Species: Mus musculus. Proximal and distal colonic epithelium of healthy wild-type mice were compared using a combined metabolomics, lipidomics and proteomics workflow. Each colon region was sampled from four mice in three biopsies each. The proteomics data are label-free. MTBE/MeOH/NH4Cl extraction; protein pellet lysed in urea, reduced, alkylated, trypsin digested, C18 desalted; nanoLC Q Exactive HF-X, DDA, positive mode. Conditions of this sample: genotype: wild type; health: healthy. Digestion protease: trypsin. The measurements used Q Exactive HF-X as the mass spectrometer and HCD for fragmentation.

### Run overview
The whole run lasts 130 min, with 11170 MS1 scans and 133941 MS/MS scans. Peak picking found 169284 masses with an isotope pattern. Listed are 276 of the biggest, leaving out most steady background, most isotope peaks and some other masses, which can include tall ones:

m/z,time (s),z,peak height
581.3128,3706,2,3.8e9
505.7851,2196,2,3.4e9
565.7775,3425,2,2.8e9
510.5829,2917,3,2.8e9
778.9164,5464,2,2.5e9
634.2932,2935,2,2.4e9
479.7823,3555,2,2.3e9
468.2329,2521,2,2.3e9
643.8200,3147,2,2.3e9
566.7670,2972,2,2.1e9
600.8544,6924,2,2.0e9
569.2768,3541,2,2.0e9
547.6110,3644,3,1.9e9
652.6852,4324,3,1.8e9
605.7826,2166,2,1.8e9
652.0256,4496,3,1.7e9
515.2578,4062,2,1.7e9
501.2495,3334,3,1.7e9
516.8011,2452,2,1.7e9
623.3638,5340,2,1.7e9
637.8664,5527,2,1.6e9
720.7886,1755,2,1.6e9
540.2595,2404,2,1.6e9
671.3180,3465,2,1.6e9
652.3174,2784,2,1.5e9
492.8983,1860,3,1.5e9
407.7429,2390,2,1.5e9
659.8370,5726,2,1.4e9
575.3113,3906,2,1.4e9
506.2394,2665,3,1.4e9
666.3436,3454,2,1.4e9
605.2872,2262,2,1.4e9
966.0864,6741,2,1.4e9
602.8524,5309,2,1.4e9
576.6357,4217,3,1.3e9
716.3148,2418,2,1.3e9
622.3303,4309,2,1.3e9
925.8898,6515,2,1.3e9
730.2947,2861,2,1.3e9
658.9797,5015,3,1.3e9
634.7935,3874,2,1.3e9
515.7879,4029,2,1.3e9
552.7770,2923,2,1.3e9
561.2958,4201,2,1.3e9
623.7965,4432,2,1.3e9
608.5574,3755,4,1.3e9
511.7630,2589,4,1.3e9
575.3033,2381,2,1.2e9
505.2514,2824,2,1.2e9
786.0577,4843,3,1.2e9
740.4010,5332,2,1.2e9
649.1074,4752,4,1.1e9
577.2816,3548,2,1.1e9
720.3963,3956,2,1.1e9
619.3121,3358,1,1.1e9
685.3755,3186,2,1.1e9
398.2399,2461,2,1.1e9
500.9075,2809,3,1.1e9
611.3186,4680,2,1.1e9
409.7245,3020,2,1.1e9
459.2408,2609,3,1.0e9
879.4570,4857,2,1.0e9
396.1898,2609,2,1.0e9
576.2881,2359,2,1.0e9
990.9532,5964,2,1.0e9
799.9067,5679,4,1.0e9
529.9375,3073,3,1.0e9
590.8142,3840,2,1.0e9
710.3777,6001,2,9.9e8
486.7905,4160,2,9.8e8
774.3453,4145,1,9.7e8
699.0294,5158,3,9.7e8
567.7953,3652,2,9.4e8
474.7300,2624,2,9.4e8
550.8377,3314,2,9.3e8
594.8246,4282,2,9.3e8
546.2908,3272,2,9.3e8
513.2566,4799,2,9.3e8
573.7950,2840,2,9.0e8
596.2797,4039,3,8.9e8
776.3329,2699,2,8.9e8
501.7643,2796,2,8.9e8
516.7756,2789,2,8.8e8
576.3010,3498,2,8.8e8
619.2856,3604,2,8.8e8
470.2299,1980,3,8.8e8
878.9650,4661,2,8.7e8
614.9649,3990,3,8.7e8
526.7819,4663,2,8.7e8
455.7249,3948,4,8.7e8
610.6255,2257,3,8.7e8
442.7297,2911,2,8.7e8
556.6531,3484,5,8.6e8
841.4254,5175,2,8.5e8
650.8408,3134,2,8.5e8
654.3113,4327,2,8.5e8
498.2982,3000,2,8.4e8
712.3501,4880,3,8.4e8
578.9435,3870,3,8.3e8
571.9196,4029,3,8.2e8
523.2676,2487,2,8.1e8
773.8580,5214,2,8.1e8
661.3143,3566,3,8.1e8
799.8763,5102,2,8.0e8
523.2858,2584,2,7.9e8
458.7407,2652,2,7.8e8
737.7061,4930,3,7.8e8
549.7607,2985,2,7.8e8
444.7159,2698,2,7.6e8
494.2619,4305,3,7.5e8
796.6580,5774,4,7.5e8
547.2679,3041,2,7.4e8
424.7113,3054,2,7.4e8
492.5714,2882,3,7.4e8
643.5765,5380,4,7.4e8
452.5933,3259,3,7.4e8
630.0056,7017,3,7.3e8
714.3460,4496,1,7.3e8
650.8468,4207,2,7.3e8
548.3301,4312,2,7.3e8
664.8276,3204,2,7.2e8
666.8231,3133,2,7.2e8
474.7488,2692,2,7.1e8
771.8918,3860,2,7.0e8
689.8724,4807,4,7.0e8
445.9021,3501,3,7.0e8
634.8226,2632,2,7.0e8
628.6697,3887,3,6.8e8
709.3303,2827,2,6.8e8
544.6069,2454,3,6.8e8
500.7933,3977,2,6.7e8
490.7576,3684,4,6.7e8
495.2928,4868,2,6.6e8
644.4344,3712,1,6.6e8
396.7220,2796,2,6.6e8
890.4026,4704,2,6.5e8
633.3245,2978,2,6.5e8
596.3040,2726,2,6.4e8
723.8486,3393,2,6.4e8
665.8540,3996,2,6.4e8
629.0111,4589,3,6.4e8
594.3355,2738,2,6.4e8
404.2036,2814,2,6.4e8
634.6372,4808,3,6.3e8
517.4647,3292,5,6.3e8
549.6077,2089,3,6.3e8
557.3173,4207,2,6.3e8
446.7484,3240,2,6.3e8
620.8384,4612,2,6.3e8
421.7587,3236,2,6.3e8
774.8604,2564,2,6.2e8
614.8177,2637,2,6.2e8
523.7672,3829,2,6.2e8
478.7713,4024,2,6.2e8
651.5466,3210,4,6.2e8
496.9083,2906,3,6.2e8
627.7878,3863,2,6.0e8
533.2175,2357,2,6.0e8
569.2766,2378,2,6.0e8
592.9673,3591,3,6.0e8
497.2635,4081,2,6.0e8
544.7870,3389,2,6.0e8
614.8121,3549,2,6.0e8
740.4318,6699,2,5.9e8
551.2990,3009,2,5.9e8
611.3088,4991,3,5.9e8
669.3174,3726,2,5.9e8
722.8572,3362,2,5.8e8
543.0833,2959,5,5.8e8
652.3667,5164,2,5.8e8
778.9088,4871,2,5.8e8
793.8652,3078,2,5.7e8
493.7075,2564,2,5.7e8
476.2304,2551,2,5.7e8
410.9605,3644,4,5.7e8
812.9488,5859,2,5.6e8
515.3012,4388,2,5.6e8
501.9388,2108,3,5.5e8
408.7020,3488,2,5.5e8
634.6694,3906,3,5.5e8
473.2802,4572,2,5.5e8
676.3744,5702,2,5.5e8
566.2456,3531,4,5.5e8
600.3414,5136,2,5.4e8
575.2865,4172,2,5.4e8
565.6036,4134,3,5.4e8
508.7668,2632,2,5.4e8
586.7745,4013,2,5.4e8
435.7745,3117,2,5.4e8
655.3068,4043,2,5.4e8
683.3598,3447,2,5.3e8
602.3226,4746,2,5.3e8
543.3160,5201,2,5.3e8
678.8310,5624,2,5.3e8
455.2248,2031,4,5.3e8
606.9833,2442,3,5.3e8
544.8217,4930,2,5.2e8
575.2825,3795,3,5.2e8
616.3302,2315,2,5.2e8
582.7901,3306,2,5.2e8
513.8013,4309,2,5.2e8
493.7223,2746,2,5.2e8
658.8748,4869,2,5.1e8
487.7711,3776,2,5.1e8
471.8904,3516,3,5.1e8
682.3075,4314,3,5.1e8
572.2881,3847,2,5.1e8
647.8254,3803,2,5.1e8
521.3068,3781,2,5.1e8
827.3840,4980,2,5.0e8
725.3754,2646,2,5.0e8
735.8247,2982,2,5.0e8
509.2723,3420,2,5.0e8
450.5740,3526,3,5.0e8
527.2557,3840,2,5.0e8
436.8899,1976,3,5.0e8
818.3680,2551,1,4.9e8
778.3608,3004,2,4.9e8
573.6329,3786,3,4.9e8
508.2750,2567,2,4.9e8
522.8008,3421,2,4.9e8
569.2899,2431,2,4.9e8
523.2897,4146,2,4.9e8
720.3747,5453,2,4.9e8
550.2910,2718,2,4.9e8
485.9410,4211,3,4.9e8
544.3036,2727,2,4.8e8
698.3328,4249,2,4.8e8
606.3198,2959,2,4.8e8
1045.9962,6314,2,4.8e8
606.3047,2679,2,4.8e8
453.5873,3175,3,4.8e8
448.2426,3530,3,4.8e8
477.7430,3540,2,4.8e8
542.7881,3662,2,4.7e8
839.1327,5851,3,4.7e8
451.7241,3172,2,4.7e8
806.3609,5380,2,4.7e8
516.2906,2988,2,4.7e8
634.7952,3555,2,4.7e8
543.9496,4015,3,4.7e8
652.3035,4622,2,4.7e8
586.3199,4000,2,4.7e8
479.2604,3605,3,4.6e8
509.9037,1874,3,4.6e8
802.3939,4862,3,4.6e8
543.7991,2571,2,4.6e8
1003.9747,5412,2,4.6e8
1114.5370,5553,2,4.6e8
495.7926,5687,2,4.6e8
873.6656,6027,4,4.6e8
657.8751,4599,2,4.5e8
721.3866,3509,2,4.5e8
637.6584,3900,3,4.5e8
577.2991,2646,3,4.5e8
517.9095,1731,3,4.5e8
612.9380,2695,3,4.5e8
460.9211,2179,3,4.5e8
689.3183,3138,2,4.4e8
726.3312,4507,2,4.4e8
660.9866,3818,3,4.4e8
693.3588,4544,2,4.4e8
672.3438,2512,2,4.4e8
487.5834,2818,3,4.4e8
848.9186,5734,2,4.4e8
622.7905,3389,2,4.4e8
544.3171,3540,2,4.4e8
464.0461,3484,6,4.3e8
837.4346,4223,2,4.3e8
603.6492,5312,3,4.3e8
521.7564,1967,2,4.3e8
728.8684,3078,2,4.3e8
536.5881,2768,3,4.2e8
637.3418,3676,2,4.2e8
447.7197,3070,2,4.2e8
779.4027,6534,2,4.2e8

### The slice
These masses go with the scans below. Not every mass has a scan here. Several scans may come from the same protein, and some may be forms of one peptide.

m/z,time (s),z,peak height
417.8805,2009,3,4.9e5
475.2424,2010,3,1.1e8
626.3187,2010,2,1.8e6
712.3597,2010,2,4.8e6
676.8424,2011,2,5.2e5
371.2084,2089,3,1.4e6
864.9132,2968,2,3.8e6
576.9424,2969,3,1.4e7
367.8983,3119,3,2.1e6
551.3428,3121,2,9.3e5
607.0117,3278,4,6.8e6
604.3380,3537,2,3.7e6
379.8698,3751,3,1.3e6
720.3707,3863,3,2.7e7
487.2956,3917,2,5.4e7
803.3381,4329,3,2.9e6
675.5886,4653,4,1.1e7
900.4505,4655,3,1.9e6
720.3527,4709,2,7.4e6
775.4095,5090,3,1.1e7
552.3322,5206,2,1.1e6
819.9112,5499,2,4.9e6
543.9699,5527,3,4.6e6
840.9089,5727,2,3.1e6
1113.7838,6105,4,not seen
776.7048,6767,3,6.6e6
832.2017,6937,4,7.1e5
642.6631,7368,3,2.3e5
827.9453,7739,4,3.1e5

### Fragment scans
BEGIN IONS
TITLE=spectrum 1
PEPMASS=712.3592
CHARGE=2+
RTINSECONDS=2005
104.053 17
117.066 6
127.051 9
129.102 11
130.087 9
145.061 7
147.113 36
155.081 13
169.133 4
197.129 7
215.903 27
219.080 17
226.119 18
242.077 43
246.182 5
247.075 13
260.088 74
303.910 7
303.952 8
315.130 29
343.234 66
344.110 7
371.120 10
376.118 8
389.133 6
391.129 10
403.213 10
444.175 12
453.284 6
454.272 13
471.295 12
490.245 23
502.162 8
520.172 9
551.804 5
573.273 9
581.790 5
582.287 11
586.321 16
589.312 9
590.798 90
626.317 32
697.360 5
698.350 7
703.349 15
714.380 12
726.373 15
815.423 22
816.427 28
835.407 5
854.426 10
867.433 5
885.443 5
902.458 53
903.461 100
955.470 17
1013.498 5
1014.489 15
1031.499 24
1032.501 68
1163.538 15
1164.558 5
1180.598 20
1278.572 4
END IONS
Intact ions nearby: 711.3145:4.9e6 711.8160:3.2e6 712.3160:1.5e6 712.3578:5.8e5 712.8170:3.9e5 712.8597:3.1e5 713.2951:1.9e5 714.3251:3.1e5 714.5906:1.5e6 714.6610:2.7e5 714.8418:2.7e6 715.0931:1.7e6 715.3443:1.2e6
Ions assigned:
- 403.21: y3
- 490.25: y4
- 589.31: y5
- 726.37: y6
- 854.43: y7
- 955.47: y8
- 1180.60: y10
- 590.80: y10^2
- 626.32: y11^2
- 698.35: b7
- 835.41: b8
- 581.79: y10-18^2
- 582.29: y10-17^2
- 155.08: b2-18
- 226.12: b3-18
- 703.35: prec-18^2
- 104.05: imm(M)
Ranked matches:
1) ATAPQTQHVSPMR (prob. 0.99)
Another precursor seems to contribute: GSDMESTQDQPVK (2+), giving b2 145.06, y1 147.11, y2 246.18, b3 260.09, y3 343.23, b4 391.13, y4 471.30, b5 520.17, y5 586.32, y6 714.38, y7 815.42, y8 902.46, y9 1031.50

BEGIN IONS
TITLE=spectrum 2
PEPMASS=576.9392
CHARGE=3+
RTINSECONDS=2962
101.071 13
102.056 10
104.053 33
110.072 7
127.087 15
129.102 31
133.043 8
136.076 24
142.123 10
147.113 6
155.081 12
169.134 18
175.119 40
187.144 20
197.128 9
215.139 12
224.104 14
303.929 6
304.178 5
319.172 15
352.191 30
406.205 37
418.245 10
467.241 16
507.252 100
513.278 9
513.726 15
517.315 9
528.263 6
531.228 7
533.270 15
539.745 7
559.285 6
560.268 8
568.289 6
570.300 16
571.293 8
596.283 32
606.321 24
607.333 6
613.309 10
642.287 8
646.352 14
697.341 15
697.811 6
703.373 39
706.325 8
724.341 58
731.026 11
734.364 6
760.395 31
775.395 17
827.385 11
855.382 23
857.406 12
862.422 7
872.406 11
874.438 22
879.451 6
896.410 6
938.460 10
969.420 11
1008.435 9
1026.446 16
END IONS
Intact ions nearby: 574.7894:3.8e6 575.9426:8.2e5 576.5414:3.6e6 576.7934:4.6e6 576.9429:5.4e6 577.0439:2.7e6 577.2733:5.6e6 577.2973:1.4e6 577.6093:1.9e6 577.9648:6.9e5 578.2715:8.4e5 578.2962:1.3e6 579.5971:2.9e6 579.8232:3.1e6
Ions assigned:
- 175.12: y1
- 319.17: y3
- 406.21: y4
- 507.25: y5
- 606.32: y6
- 703.37: y7
- 352.19: y7^2
- 760.40: y8
- 874.44: y9
- 304.18: b2
- 467.24: b3
- 596.28: b4
- 724.34: b5
- 855.38: b6
- 969.42: b7
- 1026.45: b8
- 513.73: b8^2
- 857.41: y9-17
- 706.33: b5-18
- 1008.44: b8-18
- 568.29: a4
- 827.39: a6
- 127.09: int. GP-28
- 155.08: int. GP
- 169.13: int. PV-28
- 197.13: int. PV
- 101.07: imm(Q)
- 102.06: imm(E)
- 104.05: imm(M)
- 136.08: imm(Y)
Ranked matches:
1) RFYEQMNGPVTSGSR (prob. 0.90)

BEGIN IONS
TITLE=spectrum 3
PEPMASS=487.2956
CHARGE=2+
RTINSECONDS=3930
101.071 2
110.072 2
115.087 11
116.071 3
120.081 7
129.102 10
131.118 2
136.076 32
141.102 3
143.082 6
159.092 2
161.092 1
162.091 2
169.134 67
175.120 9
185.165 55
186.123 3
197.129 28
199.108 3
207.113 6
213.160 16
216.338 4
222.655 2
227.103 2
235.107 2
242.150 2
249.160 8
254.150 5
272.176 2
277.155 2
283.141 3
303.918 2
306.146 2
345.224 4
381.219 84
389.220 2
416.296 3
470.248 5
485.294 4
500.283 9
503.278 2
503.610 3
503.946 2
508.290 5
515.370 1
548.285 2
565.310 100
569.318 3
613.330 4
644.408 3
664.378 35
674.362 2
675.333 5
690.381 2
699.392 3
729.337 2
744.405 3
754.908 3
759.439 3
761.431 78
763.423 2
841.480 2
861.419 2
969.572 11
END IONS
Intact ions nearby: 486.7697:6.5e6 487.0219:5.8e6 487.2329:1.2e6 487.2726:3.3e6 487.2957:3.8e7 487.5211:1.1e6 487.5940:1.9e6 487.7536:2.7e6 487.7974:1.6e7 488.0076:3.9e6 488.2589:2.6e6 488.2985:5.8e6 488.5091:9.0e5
Ions assigned:
- 175.12: y1
- 345.22: y3
- 508.29: y4
- 565.31: y5
- 664.38: y6
- 761.43: y7
- 381.22: y7^2
- 213.16: b2
- 548.29: y5-17
- 744.41: y7-17
- 185.17: a2
- 169.13: int. VP-28
- 197.13: int. VP
- 254.15: int. PVG
- 136.08: imm(Y)
Ranked matches:
1) LVPVGYGIR (prob. 0.99)
Another precursor seems to contribute: AAYLQENGKPLDEVLRK (4+), giving b2 143.08, b3 306.15, y3 416.30, y4 515.37, y5 644.41, y6 759.44, y8 969.57

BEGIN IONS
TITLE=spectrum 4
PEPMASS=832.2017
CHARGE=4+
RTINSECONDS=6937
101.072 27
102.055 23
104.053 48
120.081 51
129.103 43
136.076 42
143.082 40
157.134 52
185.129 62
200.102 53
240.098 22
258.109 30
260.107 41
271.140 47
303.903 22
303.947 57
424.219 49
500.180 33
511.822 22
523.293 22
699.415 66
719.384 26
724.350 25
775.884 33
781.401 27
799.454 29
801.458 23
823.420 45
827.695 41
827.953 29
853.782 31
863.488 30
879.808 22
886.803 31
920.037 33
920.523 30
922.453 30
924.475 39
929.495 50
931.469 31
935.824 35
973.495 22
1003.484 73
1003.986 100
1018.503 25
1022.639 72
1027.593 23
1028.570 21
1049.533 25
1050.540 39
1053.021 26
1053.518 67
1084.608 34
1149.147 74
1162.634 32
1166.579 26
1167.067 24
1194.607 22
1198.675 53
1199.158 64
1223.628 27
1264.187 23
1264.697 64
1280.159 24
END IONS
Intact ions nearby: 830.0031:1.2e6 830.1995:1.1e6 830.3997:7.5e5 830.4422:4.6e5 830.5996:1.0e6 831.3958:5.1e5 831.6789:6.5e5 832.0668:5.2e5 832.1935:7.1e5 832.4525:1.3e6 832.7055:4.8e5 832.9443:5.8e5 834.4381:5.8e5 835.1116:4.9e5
Ions assigned:
- 699.42: y6
- 1022.64: y9
- 511.82: y9^2
- 863.49: y15^2
- 920.04: y16^2
- 1084.61: y19^2
- 1149.15: y20^2
- 1198.68: y21^2
- 799.45: y21^3
- 1264.19: y22^2
- 929.50: y24^3
- 200.10: b2
- 271.14: b3
- 424.22: b5-17
- 523.29: b6-17
- 781.40: b8-18
- 101.07: a1
- 827.70: prec-18^4
- 827.95: prec-17^4
- 102.06: imm(E)
- 104.05: imm(M)
- 1264.70: y22^2+i
Ranked matches:
1) QAALGVMQMVEDTLIEHAHTKPLLPSQLVR (prob. 0.90)

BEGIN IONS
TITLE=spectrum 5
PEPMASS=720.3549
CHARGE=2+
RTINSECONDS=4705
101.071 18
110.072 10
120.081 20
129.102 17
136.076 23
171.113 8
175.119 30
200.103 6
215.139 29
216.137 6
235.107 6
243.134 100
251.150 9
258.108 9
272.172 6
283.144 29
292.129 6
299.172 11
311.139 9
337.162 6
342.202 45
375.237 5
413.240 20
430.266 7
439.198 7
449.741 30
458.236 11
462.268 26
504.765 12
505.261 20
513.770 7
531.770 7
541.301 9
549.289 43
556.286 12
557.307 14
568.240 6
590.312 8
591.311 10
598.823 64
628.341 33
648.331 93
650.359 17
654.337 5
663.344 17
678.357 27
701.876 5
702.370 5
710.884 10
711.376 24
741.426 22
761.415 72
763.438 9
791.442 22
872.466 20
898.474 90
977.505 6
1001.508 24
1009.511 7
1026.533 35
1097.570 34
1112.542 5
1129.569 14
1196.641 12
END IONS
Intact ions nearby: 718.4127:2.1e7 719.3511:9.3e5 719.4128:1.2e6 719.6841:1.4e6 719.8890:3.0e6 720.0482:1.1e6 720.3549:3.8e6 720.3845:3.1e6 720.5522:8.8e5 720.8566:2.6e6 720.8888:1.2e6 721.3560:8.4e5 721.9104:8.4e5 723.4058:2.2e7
Ions assigned:
- 175.12: y1
- 272.17: y2
- 458.24: y4
- 557.31: y5
- 628.34: y6
- 741.43: y7
- 872.47: y8
- 1001.51: y9
- 1129.57: y10
- 311.14: b2
- 439.20: b3
- 568.24: b4
- 1112.54: y10-17
- 556.29: y10-18^2
- 283.14: a2
- 101.07: imm(Q)
- 120.08: imm(F)
- 136.08: imm(Y)
Ranked matches:
1) FYQEMLAVDAPR (prob. 0.99)

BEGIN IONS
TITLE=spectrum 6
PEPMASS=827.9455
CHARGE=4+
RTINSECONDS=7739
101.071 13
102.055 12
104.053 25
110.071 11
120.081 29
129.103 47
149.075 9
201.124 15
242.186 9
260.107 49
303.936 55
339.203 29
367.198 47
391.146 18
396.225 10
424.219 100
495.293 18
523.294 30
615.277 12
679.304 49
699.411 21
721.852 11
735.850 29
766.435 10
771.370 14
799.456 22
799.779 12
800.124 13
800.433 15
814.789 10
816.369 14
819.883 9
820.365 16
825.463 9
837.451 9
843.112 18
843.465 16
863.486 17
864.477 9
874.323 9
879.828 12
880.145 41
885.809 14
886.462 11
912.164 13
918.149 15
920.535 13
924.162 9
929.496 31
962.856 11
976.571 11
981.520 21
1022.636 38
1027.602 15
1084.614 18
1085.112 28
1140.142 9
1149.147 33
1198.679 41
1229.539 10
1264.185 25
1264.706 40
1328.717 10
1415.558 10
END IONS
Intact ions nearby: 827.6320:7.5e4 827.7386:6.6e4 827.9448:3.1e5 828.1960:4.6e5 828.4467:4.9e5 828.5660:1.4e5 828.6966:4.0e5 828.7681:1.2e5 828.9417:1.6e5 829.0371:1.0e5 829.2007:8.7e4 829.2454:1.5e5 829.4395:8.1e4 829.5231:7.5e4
Compared with scan 4, the neutral mass is about 17.02 Da lighter. Recurring here: scan 4's y9, y15^2, y19^2, y20^2, y21^2, y21^3, y22^2 and y24^3.
Ions assigned:
- 699.41: y6
- 1022.64: y9
- 863.49: y15^2
- 976.57: y17^2
- 1084.61: y19^2
- 1149.15: y20^2
- 766.44: y20^3
- 1198.68: y21^2
- 799.46: y21^3
- 1264.19: y22^2
- 843.11: y22^3
- 885.81: y23^3
- 929.50: y24^3
- 981.52: y26^3
- 367.20: b4
- 424.22: b5
- 523.29: b6
- 1140.14: y20-18^2
- 339.20: a4
- 396.23: a5
- 495.29: a6
- 260.11: int. MQ
- 391.15: int. MQM
- 101.07: imm(Q)
- 102.06: imm(E)
- 104.05: imm(M)
- 110.07: imm(H)
- 1085.11: y19^2+i
Ranked matches:
1) (pyro)-QAALGVMQMVEDTLIEHAHTKPLLPSQLVR (prob. 0.90)

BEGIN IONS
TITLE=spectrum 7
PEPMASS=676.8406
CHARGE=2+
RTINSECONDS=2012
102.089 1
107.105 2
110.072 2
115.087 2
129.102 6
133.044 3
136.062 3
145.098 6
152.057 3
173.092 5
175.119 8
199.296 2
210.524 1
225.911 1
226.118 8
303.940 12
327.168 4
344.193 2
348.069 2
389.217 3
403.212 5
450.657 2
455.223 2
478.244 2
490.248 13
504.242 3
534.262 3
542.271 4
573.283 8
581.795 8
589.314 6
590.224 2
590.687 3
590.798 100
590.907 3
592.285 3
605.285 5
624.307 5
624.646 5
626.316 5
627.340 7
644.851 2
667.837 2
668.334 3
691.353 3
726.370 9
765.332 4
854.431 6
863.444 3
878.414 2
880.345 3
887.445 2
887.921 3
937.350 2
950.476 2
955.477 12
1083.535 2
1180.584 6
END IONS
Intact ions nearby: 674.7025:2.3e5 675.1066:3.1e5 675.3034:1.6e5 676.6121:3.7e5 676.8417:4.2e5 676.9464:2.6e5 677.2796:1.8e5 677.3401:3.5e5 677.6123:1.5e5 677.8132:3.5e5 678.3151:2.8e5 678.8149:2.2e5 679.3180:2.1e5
Compared with scan 1, this peptide measures about 71.04 Da lighter. The two peak together, so the shorter may have broken off the longer in the ion source. Recurring here: that scan's y4, y5, y6, y7, y8, y10, y10^2 and y11^2.
Ions assigned:
- 175.12: y1
- 403.21: y3
- 490.25: y4
- 589.31: y5
- 726.37: y6
- 854.43: y7
- 955.48: y8
- 478.24: y8^2
- 1083.54: y9
- 542.27: y9^2
- 1180.58: y10
- 590.80: y10^2
- 626.32: y11^2
- 173.09: b2
- 863.44: b8
- 950.48: b9
- 581.80: y10-18^2
- 145.10: a2
- 667.84: prec-18^2
- 668.33: prec-17^2
- 226.12: int. PQ
- 327.17: int. PQT
- 455.22: int. PQTQ
- 592.29: int. PQTQH
- 691.35: int. PQTQHV
- 110.07: imm(H)
Ranked matches:
1) TAPQTQHVSPMR (prob. 0.99)

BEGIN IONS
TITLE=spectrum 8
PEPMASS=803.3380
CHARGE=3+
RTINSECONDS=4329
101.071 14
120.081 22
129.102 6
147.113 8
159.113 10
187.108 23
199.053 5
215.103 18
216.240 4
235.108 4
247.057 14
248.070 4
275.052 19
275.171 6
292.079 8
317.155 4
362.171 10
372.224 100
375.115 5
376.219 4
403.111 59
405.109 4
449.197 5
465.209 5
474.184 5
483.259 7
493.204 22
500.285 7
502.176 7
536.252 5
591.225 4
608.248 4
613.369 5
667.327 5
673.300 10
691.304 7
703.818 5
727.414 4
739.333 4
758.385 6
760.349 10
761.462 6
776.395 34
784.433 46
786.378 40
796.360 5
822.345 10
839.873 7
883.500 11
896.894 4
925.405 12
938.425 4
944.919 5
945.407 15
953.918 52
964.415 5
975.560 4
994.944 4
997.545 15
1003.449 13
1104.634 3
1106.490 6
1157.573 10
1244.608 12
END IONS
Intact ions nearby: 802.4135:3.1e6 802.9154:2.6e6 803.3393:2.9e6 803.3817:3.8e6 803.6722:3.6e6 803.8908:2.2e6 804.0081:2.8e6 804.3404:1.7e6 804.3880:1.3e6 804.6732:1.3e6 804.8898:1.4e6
Ions assigned:
- 147.11: y1
- 536.25: y5
- 938.43: y8
- 703.82: y12^2
- 739.33: y13^2
- 796.36: y14^2
- 839.87: y15^2
- 896.89: y16^2
- 925.41: y17^2
- 953.92: y18^2
- 1003.45: y19^2
- 275.05: b2
- 403.11: b3
- 502.18: b4
- 129.10: y1-18
- 944.92: y18-18^2
- 945.41: y18-17^2
- 994.94: y19-17^2
- 247.06: a2
- 375.12: a3
- 474.18: a4
- 101.07: imm(Q)
- 120.08: imm(F)
Ranked matches:
1) C(pyrocam)MQVGGNSNASSFFHQHGC(cam)ATK (prob. 0.75)

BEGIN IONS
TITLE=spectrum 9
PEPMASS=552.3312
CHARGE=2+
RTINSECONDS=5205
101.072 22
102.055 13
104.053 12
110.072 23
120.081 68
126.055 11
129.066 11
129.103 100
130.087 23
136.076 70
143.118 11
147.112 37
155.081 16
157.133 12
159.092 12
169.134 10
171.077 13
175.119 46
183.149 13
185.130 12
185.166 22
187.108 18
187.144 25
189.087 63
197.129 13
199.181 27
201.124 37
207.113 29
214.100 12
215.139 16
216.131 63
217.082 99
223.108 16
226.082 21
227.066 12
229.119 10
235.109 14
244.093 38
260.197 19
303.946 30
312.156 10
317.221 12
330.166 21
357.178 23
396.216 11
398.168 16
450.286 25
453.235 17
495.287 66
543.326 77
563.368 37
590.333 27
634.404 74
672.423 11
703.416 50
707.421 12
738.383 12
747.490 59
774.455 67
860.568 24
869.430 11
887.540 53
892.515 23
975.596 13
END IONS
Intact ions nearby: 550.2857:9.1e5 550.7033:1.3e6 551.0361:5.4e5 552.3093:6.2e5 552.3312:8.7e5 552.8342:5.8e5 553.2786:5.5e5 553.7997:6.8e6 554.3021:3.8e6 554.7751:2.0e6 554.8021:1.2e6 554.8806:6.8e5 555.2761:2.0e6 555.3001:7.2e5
Ions assigned:
- 175.12: y1
- 450.29: y3
- 563.37: y4
- 634.40: y5
- 747.49: y6
- 860.57: y7
- 975.60: y8
- 244.09: b2
- 357.18: b3
- 226.08: b2-18
- 227.07: b2-17
- 453.24: b4-17
- 101.07: a1
- 543.33: prec-18^2
- 120.08: imm(F)
Ranked matches:
1) QDILAIFKR (prob. 0.99)
Another precursor seems to contribute: SELALC(cam)LGLK (2+), giving y1 147.11, b2 217.08, y2 260.20, y3 317.22, b3 330.17, y5 590.33, y6 703.42, y7 774.46, y8 887.54

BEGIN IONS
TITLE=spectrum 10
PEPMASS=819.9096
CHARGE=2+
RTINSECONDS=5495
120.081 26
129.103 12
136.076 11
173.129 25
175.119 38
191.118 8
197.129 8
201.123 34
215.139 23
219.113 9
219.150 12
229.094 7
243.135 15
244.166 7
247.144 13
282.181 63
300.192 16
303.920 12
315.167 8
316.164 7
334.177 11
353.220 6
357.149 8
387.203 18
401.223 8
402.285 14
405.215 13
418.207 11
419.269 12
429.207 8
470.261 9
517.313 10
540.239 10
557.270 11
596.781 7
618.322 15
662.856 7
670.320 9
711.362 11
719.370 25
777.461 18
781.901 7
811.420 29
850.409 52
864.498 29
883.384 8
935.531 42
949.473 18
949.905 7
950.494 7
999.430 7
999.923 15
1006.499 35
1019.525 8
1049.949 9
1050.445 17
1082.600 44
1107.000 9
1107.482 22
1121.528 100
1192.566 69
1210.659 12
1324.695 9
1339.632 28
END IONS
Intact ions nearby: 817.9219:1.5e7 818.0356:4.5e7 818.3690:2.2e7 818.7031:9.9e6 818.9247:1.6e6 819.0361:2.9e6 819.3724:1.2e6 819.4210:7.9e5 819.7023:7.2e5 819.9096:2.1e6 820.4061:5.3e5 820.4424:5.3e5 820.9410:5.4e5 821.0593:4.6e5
Ions assigned:
- 175.12: y1
- 418.21: y3
- 618.32: y5
- 719.37: y6
- 850.41: y7
- 949.47: y8
- 1006.50: y9
- 1121.53: y10
- 1192.57: y11
- 596.78: y11^2
- 1339.63: y12
- 670.32: y12^2
- 201.12: b2
- 300.19: b3
- 282.18: b3-18
- 173.13: a2
- 191.12: int. FA-28
- 219.11: int. FA
- 219.15: int. VF-28
- 247.14: int. VF
- 316.16: int. SVF-18
- 334.18: int. SVF
- 405.22: int. SVFA
- 120.08: imm(F)
Ranked matches:
1) LSVFAN(deam)GVMTSIQDR (prob. 0.99)

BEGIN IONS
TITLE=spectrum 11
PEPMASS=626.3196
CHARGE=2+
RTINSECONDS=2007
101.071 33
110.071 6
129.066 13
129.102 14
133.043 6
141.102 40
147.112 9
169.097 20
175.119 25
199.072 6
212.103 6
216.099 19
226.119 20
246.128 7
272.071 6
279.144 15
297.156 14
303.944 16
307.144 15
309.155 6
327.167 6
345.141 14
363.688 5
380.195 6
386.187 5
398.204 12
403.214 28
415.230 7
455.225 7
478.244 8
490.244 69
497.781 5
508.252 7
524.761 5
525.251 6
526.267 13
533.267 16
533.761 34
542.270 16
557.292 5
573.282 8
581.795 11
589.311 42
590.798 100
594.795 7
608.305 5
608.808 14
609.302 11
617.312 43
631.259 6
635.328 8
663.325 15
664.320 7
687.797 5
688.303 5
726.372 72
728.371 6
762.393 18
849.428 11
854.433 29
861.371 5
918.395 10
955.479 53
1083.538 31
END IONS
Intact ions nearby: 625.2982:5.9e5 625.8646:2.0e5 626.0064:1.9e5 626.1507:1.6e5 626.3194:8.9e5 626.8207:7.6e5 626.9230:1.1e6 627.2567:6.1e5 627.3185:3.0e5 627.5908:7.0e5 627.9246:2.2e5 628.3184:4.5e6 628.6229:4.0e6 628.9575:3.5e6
Relative to scan 7, this peptide measures about 101.04 Da lighter. The two peak together, so the shorter may have broken off the longer in the ion source. Shared peaks include scan 7's y5, y6, y7, y8, y8^2, y9, y9^2 and y10^2. Moved by the same mass: scan 7's b8 to 762.39 (b7 here), b9 to 849.43 (b8 here).
Ions assigned:
- 175.12: y1
- 403.21: y3
- 490.24: y4
- 589.31: y5
- 726.37: y6
- 363.69: y6^2
- 854.43: y7
- 955.48: y8
- 478.24: y8^2
- 1083.54: y9
- 542.27: y9^2
- 590.80: y10^2
- 169.10: b2
- 297.16: b3
- 398.20: b4
- 526.27: b5
- 663.33: b6
- 762.39: b7
- 849.43: b8
- 386.19: y3-17
- 533.27: y9-18^2
- 533.76: y9-17^2
- 581.80: y10-18^2
- 279.14: b3-18
- 380.20: b4-18
- 508.25: b5-18
- 141.10: a2
- 635.33: a6
- 617.31: prec-18^2
- 226.12: int. PQ
- 309.16: int. PQT-18
- 327.17: int. PQT
- 455.23: int. PQTQ
- 101.07: imm(Q)
- 110.07: imm(H)
Ranked matches:
1) APQTQHVSPMR (prob. 0.99)

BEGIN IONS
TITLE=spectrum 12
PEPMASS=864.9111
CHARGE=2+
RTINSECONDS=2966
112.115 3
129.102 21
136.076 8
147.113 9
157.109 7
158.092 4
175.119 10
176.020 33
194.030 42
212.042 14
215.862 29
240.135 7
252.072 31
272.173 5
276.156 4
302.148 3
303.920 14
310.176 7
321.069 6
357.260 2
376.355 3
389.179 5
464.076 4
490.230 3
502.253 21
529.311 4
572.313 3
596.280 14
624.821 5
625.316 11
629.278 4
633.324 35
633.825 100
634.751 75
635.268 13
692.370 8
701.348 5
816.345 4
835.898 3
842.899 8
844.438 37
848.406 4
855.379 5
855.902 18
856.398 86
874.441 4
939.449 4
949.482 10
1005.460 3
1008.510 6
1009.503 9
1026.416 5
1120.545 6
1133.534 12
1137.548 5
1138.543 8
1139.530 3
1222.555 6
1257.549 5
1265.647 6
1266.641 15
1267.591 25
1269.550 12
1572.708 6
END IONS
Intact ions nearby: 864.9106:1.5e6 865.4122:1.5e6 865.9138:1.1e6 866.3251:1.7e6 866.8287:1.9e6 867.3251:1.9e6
The same neutral mass as scan 2, in a different charge state and at about the same time. Shared peaks include scan 2's b4, b6, y1 and y9.
Ions assigned:
- 175.12: y1
- 874.44: y9
- 1133.53: y11
- 1572.71: y14
- 596.28: b4
- 855.38: b6
- 1222.56: b10
- 157.11: y1-18
- 158.09: y1-17
- 302.15: y3-17
- 389.18: y4-17
- 490.23: y5-17
- 855.90: prec-18^2
- 856.40: prec-17^2
- 136.08: imm(Y)
Ranked matches:
1) RFYEQMNGPVTSGSR (prob. 0.90)

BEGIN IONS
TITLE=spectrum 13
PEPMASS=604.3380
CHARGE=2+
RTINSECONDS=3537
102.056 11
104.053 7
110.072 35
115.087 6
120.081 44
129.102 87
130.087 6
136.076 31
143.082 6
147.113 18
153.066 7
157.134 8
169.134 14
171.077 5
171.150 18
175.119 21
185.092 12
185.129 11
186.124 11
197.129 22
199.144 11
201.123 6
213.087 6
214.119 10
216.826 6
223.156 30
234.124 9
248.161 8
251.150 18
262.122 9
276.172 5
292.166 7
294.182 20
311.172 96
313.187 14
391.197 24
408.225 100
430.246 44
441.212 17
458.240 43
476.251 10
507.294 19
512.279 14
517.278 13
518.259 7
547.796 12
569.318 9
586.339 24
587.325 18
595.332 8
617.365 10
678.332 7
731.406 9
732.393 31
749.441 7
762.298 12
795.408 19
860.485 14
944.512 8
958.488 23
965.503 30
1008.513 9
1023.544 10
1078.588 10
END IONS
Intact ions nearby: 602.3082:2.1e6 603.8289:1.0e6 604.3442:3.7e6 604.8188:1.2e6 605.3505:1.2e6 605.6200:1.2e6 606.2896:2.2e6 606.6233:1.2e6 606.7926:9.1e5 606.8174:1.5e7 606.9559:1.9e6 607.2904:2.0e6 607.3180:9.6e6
Ions assigned:
- 175.12: y1
- 617.37: y5
- 732.39: y6
- 860.49: y7
- 1023.54: y8
- 512.28: y8^2
- 547.80: y9^2
- 185.13: b2
- 517.28: b9^2
- 408.23: b7-18^2
- 157.13: a2
- 595.33: prec-18^2
- 102.06: imm(E)
- 136.08: imm(Y)
Ranked matches:
1) LAYKDLEISR (prob. 0.99)

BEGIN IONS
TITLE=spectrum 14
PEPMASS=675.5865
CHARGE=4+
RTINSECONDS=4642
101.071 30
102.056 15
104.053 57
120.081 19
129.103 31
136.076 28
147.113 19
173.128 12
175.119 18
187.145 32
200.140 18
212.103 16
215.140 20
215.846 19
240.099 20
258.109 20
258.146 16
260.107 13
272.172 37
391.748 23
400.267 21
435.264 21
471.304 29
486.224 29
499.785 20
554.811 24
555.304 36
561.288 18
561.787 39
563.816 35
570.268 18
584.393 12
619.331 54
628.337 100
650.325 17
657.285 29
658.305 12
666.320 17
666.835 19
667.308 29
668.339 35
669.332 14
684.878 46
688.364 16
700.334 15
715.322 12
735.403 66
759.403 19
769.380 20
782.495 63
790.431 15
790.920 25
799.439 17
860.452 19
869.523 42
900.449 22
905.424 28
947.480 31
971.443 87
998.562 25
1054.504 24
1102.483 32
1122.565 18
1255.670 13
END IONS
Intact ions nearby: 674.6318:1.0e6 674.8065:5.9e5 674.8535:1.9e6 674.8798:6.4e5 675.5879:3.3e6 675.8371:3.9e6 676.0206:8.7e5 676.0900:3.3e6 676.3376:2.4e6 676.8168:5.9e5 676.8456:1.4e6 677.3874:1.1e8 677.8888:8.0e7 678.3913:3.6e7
Ions assigned:
- 175.12: y1
- 272.17: y2
- 400.27: y3
- 471.30: y4
- 584.39: y5
- 782.50: y7
- 391.75: y7^2
- 869.52: y8
- 435.26: y8^2
- 998.56: y9
- 499.79: y9^2
- 563.82: y10^2
- 1255.67: y11
- 628.34: y11^2
- 684.88: y12^2
- 735.40: y13^2
- 799.44: y14^2
- 258.15: b3
- 668.34: b7
- 769.38: b8
- 971.44: b10
- 486.22: b10^2
- 1102.48: b11
- 554.81: y10-18^2
- 555.30: y10-17^2
- 619.33: y11-18^2
- 790.43: y14-18^2
- 790.92: y14-17^2
- 650.33: b7-18
- 900.45: prec^3
- 187.15: int. TI-28
- 200.14: int. AK
- 215.14: int. TI
- 240.10: int. EQ-18
- 258.11: int. EQ
- 260.11: int. MQ
- 101.07: imm(Q)
- 102.06: imm(E)
- 104.05: imm(M)
Ranked matches:
1) SGISHSVTSDMQTIEQESPTLAKPR (prob. 0.99)

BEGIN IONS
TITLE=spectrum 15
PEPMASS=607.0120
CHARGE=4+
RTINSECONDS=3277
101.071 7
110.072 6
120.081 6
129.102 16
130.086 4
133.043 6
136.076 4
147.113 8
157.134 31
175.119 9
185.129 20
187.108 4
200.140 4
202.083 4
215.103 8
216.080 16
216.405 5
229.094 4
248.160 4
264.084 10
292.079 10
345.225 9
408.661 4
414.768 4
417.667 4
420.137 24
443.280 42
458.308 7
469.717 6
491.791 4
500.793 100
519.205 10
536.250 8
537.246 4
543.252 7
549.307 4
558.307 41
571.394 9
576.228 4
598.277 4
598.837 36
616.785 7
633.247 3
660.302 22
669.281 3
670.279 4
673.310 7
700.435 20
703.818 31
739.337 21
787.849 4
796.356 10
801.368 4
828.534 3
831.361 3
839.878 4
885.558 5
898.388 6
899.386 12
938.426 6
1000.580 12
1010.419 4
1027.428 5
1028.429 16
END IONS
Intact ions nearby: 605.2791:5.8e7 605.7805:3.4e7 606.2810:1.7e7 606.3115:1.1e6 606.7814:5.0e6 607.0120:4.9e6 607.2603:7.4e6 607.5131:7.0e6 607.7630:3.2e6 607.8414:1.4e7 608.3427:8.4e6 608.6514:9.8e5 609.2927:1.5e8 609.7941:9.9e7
Ions assigned:
- 147.11: y1
- 248.16: y2
- 536.25: y5
- 673.31: y6
- 801.37: y7
- 938.43: y8
- 469.72: y8^2
- 543.25: y9^2
- 616.79: y10^2
- 660.30: y11^2
- 703.82: y12^2
- 739.34: y13^2
- 796.36: y14^2
- 839.88: y15^2
- 292.08: b2
- 420.14: b3
- 519.21: b4
- 576.23: b5
- 633.25: b6
- 129.10: y1-18
- 130.09: y1-17
- 787.85: y14-17^2
- 831.36: y15-17^2
- 133.04: a1
- 264.08: a2
- 229.09: int. GGN
- 101.07: imm(Q)
- 110.07: imm(H)
- 120.08: imm(F)
Ranked matches:
1) C(cam)MQVGGNSNASSFFHQHGC(cam)ATK (prob. 0.99)

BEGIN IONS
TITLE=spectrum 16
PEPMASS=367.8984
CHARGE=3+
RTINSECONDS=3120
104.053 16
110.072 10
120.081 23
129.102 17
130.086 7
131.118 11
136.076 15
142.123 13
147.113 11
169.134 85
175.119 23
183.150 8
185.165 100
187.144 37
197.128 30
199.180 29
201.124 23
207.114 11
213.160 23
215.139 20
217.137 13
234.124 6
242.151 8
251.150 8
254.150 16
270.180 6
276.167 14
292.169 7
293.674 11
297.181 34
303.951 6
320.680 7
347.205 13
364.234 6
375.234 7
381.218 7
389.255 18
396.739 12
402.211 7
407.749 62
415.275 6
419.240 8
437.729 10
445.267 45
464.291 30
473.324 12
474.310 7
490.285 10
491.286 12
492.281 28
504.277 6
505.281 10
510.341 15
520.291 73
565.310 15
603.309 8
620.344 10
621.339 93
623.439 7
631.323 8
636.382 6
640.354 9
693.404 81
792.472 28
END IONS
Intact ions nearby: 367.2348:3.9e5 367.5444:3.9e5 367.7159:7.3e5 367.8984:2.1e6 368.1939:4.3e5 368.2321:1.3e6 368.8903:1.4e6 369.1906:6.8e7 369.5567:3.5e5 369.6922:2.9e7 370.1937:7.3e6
Relative to scan 3, this peptide measures about 128.10 Da heavier. Shared peaks include that scan's b2. Moved by the same mass, divided by the ion's charge: scan 3's y3 to 473.32 (y4 here), y4 to 636.38 (y5 here), y5 to 693.40 (y6 here), y6 to 792.47 (y7 here), y7^2 to 445.27 (y8^2 here).
Ions assigned:
- 147.11: y1
- 473.32: y4
- 636.38: y5
- 693.40: y6
- 347.21: y6^2
- 792.47: y7
- 396.74: y7^2
- 445.27: y8^2
- 297.18: y8^3
- 213.16: b2
- 129.10: y1-18
- 130.09: y1-17
- 185.17: a2
- 254.15: int. PVG
- 136.08: imm(Y)
Ranked matches:
1) LVPVGYGIRK (prob. 0.99)

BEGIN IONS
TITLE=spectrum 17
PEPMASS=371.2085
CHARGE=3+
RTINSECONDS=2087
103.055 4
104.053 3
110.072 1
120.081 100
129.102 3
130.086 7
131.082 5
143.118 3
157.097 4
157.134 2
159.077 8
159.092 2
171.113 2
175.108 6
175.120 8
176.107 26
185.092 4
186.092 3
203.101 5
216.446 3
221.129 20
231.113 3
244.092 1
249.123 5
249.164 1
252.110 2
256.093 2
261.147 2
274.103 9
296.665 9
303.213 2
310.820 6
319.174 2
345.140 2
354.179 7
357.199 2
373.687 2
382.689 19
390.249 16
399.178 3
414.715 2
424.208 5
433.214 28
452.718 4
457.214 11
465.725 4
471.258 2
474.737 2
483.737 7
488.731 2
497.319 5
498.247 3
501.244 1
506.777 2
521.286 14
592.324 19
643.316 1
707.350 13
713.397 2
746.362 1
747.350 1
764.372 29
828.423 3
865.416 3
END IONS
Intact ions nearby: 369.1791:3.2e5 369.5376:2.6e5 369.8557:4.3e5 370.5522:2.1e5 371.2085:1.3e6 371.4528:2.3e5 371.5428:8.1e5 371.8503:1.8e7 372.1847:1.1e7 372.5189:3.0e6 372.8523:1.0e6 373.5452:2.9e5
Ions assigned:
- 175.12: y1
- 497.32: y4
- 249.16: y4^2
- 713.40: y6
- 357.20: y6^2
- 828.42: y7
- 414.72: y7^2
- 471.26: y8^2
- 506.78: y9^2
- 171.11: b2
- 143.12: a2
Ranked matches:
1) VALDSEPKPR (prob. 0.90)
Another precursor seems to contribute: FTTGDAMSKR (3+), giving b2 249.12, y2 303.21, y3 390.25, y4 521.29, y5 592.32, y6 707.35, y7 764.37, y8 865.42

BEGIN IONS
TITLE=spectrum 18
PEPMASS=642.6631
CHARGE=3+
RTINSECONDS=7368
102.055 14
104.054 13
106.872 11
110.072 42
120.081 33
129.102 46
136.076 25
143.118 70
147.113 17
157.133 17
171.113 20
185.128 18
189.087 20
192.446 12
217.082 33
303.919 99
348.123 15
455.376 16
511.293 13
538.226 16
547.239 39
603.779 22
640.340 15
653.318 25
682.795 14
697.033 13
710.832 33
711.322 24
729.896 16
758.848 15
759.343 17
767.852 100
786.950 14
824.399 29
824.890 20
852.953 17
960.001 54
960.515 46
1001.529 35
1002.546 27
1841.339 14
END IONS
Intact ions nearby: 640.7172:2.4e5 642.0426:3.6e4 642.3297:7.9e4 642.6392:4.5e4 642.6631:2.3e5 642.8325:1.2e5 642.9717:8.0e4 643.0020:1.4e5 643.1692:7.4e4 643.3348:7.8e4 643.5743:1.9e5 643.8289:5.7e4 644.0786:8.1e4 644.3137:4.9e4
Ions assigned: -
Ranked matches: none found

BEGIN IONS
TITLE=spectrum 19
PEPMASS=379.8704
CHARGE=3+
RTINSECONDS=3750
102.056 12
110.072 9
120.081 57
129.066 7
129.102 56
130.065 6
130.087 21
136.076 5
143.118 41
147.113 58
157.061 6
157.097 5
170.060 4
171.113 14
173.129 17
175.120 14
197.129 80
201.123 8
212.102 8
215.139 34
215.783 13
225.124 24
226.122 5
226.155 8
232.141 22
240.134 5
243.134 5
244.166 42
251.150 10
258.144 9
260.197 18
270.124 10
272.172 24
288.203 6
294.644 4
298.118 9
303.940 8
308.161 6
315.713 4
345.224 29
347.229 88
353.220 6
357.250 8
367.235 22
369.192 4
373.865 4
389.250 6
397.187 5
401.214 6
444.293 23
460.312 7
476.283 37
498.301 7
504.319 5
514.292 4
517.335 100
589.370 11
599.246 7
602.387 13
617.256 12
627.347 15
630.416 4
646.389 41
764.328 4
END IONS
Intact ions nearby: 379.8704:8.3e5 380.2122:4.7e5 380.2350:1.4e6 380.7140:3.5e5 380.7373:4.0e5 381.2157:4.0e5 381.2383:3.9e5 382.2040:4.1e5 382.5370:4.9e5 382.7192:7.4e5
Ions assigned:
- 147.11: y1
- 244.17: y2
- 357.25: y3
- 504.32: y4
- 129.10: y1-18
- 130.09: y1-17
- 226.16: y2-18
- 617.26: b5-17
- 764.33: b6-17
- 373.87: prec-18^3
- 120.08: imm(F)
Ranked matches:
1) QDDKFFLPK (prob. 0.99)

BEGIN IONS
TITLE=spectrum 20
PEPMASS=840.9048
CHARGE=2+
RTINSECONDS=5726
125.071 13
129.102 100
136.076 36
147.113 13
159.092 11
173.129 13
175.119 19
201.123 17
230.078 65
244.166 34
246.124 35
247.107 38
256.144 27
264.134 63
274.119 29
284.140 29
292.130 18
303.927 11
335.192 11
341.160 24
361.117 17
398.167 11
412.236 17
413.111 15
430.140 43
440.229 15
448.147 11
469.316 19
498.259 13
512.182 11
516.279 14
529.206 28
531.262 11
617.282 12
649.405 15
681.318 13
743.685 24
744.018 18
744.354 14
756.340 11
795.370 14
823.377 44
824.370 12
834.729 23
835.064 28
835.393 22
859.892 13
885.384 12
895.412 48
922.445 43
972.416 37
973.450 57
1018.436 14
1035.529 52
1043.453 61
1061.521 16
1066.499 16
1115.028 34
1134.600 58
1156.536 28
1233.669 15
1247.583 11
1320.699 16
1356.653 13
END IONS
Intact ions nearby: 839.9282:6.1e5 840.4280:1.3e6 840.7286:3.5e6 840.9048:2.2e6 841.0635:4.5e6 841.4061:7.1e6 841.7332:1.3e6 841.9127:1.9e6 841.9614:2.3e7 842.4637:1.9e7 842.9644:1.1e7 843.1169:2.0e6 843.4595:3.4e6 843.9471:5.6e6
Ions assigned:
- 147.11: y1
- 244.17: y2
- 516.28: y5
- 823.38: y7
- 922.45: y8
- 1035.53: y9
- 1134.60: y10
- 1233.67: y11
- 1320.70: y12
- 230.08: b2
- 361.12: b3
- 448.15: b4
- 129.10: y1-18
- 430.14: b4-18
- 529.21: b5-18
Ranked matches:
1) DNMSVVLVC(cam)FSNAPK (prob. 0.99)

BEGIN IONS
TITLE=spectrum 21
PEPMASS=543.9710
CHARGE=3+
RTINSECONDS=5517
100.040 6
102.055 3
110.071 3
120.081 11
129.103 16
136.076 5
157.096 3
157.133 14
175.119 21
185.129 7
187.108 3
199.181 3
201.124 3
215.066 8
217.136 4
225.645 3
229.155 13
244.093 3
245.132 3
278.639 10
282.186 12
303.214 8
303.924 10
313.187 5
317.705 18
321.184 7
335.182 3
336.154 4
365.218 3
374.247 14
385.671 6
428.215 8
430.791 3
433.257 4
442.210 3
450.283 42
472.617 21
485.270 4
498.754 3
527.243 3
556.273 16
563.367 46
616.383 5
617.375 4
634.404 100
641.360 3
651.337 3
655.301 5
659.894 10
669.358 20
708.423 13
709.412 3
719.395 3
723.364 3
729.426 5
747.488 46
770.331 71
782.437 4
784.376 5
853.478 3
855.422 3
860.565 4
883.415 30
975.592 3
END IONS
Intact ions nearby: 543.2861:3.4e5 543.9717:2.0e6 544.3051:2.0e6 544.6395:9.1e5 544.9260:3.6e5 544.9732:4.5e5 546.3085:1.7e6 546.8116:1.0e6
Relative to scan 9, this peptide measures about 526.24 Da heavier. The peaks in common include scan 9's y1, y3, y4, y5, y6, y7 and y8. Moved by the same mass: that scan's b2 to 770.33 (b7 here), b3 to 883.42 (b8 here).
Ions assigned:
- 175.12: y1
- 303.21: y2
- 450.28: y3
- 225.65: y3^2
- 563.37: y4
- 282.19: y4^2
- 634.40: y5
- 317.71: y5^2
- 747.49: y6
- 374.25: y6^2
- 860.57: y7
- 430.79: y7^2
- 975.59: y8
- 616.38: y10^2
- 659.89: y11^2
- 708.42: y12^2
- 472.62: y12^3
- 100.04: b1
- 215.07: b2
- 527.24: b5
- 655.30: b6
- 770.33: b7
- 385.67: b7^2
- 883.42: b8
- 442.21: b8^2
- 498.75: b9^2
- 433.26: y3-17
- 617.38: y5-17
- 719.40: b13-18^2
- 855.42: a8
- 157.13: int. LA-28
- 185.13: int. LA
- 244.09: int. QD
- 313.19: int. PSK
- 428.22: int. DPSK
- 485.27: int. KQDI
- 556.27: int. PSKQD
- 669.36: int. PSKQDI
- 120.08: imm(F)
Ranked matches:
1) (ac)-GDPSKQDILAIFKR (prob. 0.99)

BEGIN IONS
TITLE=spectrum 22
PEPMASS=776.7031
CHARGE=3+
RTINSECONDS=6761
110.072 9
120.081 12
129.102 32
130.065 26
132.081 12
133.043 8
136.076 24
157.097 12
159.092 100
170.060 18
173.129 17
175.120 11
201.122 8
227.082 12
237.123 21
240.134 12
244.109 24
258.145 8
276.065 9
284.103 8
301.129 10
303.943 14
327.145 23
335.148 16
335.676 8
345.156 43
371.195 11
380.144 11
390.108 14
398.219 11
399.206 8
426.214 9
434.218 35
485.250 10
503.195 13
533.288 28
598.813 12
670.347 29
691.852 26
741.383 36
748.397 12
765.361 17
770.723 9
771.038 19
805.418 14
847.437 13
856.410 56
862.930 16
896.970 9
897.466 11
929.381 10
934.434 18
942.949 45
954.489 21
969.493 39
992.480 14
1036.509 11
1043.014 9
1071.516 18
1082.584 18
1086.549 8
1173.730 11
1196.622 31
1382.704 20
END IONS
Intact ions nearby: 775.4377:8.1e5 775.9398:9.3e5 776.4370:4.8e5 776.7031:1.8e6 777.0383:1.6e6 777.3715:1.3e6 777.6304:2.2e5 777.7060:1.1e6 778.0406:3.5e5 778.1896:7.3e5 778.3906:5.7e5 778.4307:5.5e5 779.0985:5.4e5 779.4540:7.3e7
Ions assigned:
- 175.12: y1
- 335.15: y2
- 434.22: y3
- 533.29: y4
- 670.35: y5
- 335.68: y5^2
- 741.38: y6
- 371.20: y6^2
- 856.41: y7
- 969.49: y8
- 485.25: y8^2
- 1082.58: y9
- 1196.62: y10
- 598.81: y10^2
- 1382.70: y11
- 691.85: y11^2
- 748.40: y12^2
- 805.42: y13^2
- 862.93: y14^2
- 942.95: y15^2
- 992.48: y16^2
- 1043.01: y17^2
- 1071.52: y18^2
- 244.11: b2
- 345.16: b3
- 934.43: y15-17^2
- 327.15: b3-18
- 426.21: b4-18
- 929.38: b8-17
- 173.13: int. TV-28
- 201.12: int. TV
- 240.13: int. GTV-18
- 258.15: int. GTV
- 276.07: int. C(cam)D
- 301.13: int. WN
- 390.11: int. C(cam)DN
- 503.20: int. C(cam)DNL
- 110.07: imm(H)
- 133.04: imm(C(cam))
- 159.09: imm(W)
Ranked matches:
1) WGTVC(cam)DNLWNLLDAHVVC(cam)R (prob. 0.99)

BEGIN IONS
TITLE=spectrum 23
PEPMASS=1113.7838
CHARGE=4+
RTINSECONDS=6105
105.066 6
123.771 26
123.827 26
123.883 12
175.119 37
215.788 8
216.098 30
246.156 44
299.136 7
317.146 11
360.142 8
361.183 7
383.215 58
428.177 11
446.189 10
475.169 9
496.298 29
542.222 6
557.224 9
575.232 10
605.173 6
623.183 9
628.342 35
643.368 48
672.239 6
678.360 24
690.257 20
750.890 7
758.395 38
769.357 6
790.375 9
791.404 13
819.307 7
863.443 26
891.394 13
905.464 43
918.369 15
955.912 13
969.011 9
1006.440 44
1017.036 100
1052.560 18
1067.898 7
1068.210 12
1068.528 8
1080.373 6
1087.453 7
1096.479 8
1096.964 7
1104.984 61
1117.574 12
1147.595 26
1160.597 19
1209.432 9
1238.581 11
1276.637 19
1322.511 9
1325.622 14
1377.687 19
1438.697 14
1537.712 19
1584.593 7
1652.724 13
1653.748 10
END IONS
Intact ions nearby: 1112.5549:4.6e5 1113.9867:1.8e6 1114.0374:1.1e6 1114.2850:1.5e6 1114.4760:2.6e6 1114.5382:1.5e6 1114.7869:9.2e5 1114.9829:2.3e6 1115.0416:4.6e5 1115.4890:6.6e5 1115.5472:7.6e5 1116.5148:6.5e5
Ions assigned:
- 175.12: y1
- 750.89: y12^2
- 863.44: y14^2
- 1017.04: y17^2
- 678.36: y17^3
- 1052.56: y18^2
- 1160.60: y20^2
- 623.18: b5
- 819.31: b7
- 918.37: b8
- 605.17: b5-18
- 542.22: int. PSQND
Ranked matches:
1) EMDSC(cam)PVVGEFPSQNDINLSEAPPLPQPEVIHNMTEFKR (prob. 0.60)

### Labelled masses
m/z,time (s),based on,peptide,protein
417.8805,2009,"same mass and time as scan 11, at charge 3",APQTQHVSPMR,Eef1d
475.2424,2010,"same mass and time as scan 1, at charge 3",ATAPQTQHVSPMR,Eef1d
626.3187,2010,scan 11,APQTQHVSPMR,Eef1d
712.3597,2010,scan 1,ATAPQTQHVSPMR,Eef1d
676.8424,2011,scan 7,TAPQTQHVSPMR,Eef1d
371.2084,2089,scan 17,VALDSEPKPR,Mki67
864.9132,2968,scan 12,RFYEQMNGPVTSGSR,Eef1d
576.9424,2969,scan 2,RFYEQMNGPVTSGSR,Eef1d
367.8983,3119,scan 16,LVPVGYGIRK,Eef1d
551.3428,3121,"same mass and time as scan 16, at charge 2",LVPVGYGIRK,Eef1d
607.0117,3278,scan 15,C(cam)MQVGGNSNASSFFHQHGC(cam)ATK,Arfgap3
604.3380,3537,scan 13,LAYKDLEISR,Arfgap3
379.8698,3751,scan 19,QDDKFFLPK,Ide
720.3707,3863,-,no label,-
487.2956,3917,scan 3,LVPVGYGIR,Eef1d
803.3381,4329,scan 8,C(pyrocam)MQVGGNSNASSFFHQHGC(cam)ATK (uncertain),"Arfgap3, if the peptide is right"
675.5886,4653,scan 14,SGISHSVTSDMQTIEQESPTLAKPR,Arfgap3
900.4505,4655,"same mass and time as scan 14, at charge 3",SGISHSVTSDMQTIEQESPTLAKPR,Arfgap3
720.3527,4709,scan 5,FYQEMLAVDAPR,Ide
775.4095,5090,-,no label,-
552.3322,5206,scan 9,QDILAIFKR,Arfgap3
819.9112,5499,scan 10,LSVFAN(deam)GVMTSIQDR,Arfgap3
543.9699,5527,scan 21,(ac)-GDPSKQDILAIFKR,Arfgap3
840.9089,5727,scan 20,DNMSVVLVC(cam)FSNAPK,Ppm1b
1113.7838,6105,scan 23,EMDSC(cam)PVVGEFPSQNDINLSEAPPLPQPEVIHNMTEFKR (uncertain),"Ide, if the peptide is right"
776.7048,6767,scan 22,WGTVC(cam)DNLWNLLDAHVVC(cam)R,Lgals3bp
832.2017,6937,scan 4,QAALGVMQMVEDTLIEHAHTKPLLPSQLVR,Ide
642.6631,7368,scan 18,no label,-
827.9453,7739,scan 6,(pyro)-QAALGVMQMVEDTLIEHAHTKPLLPSQLVR,Ide

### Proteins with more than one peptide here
- Scans 1, 2, 3, 7, 11, 12 and 16: 6 peptides of Elongation factor 1-delta (Eef1d, P57776). These scans cover residues 24-38, 124-136 and 233-242 of its 281 residues.
- Scans 4, 5, 6 and 19: 3 peptides of Insulin-degrading enzyme (Ide, Q9JHR7). These scans cover residues 563-571, 736-765 and 939-950 of its 1019 residues. Scan 23 may belong here too.
- Scans 9, 10, 13, 14, 15 and 21: 6 peptides of ADP-ribosylation factor GTPase-activating protein 3 (Arfgap3, Q9D8S3). These scans cover residues 2-15, 78-99, 277-286, 314-338 and 506-520 of its 523 residues. Scan 8 may belong here too.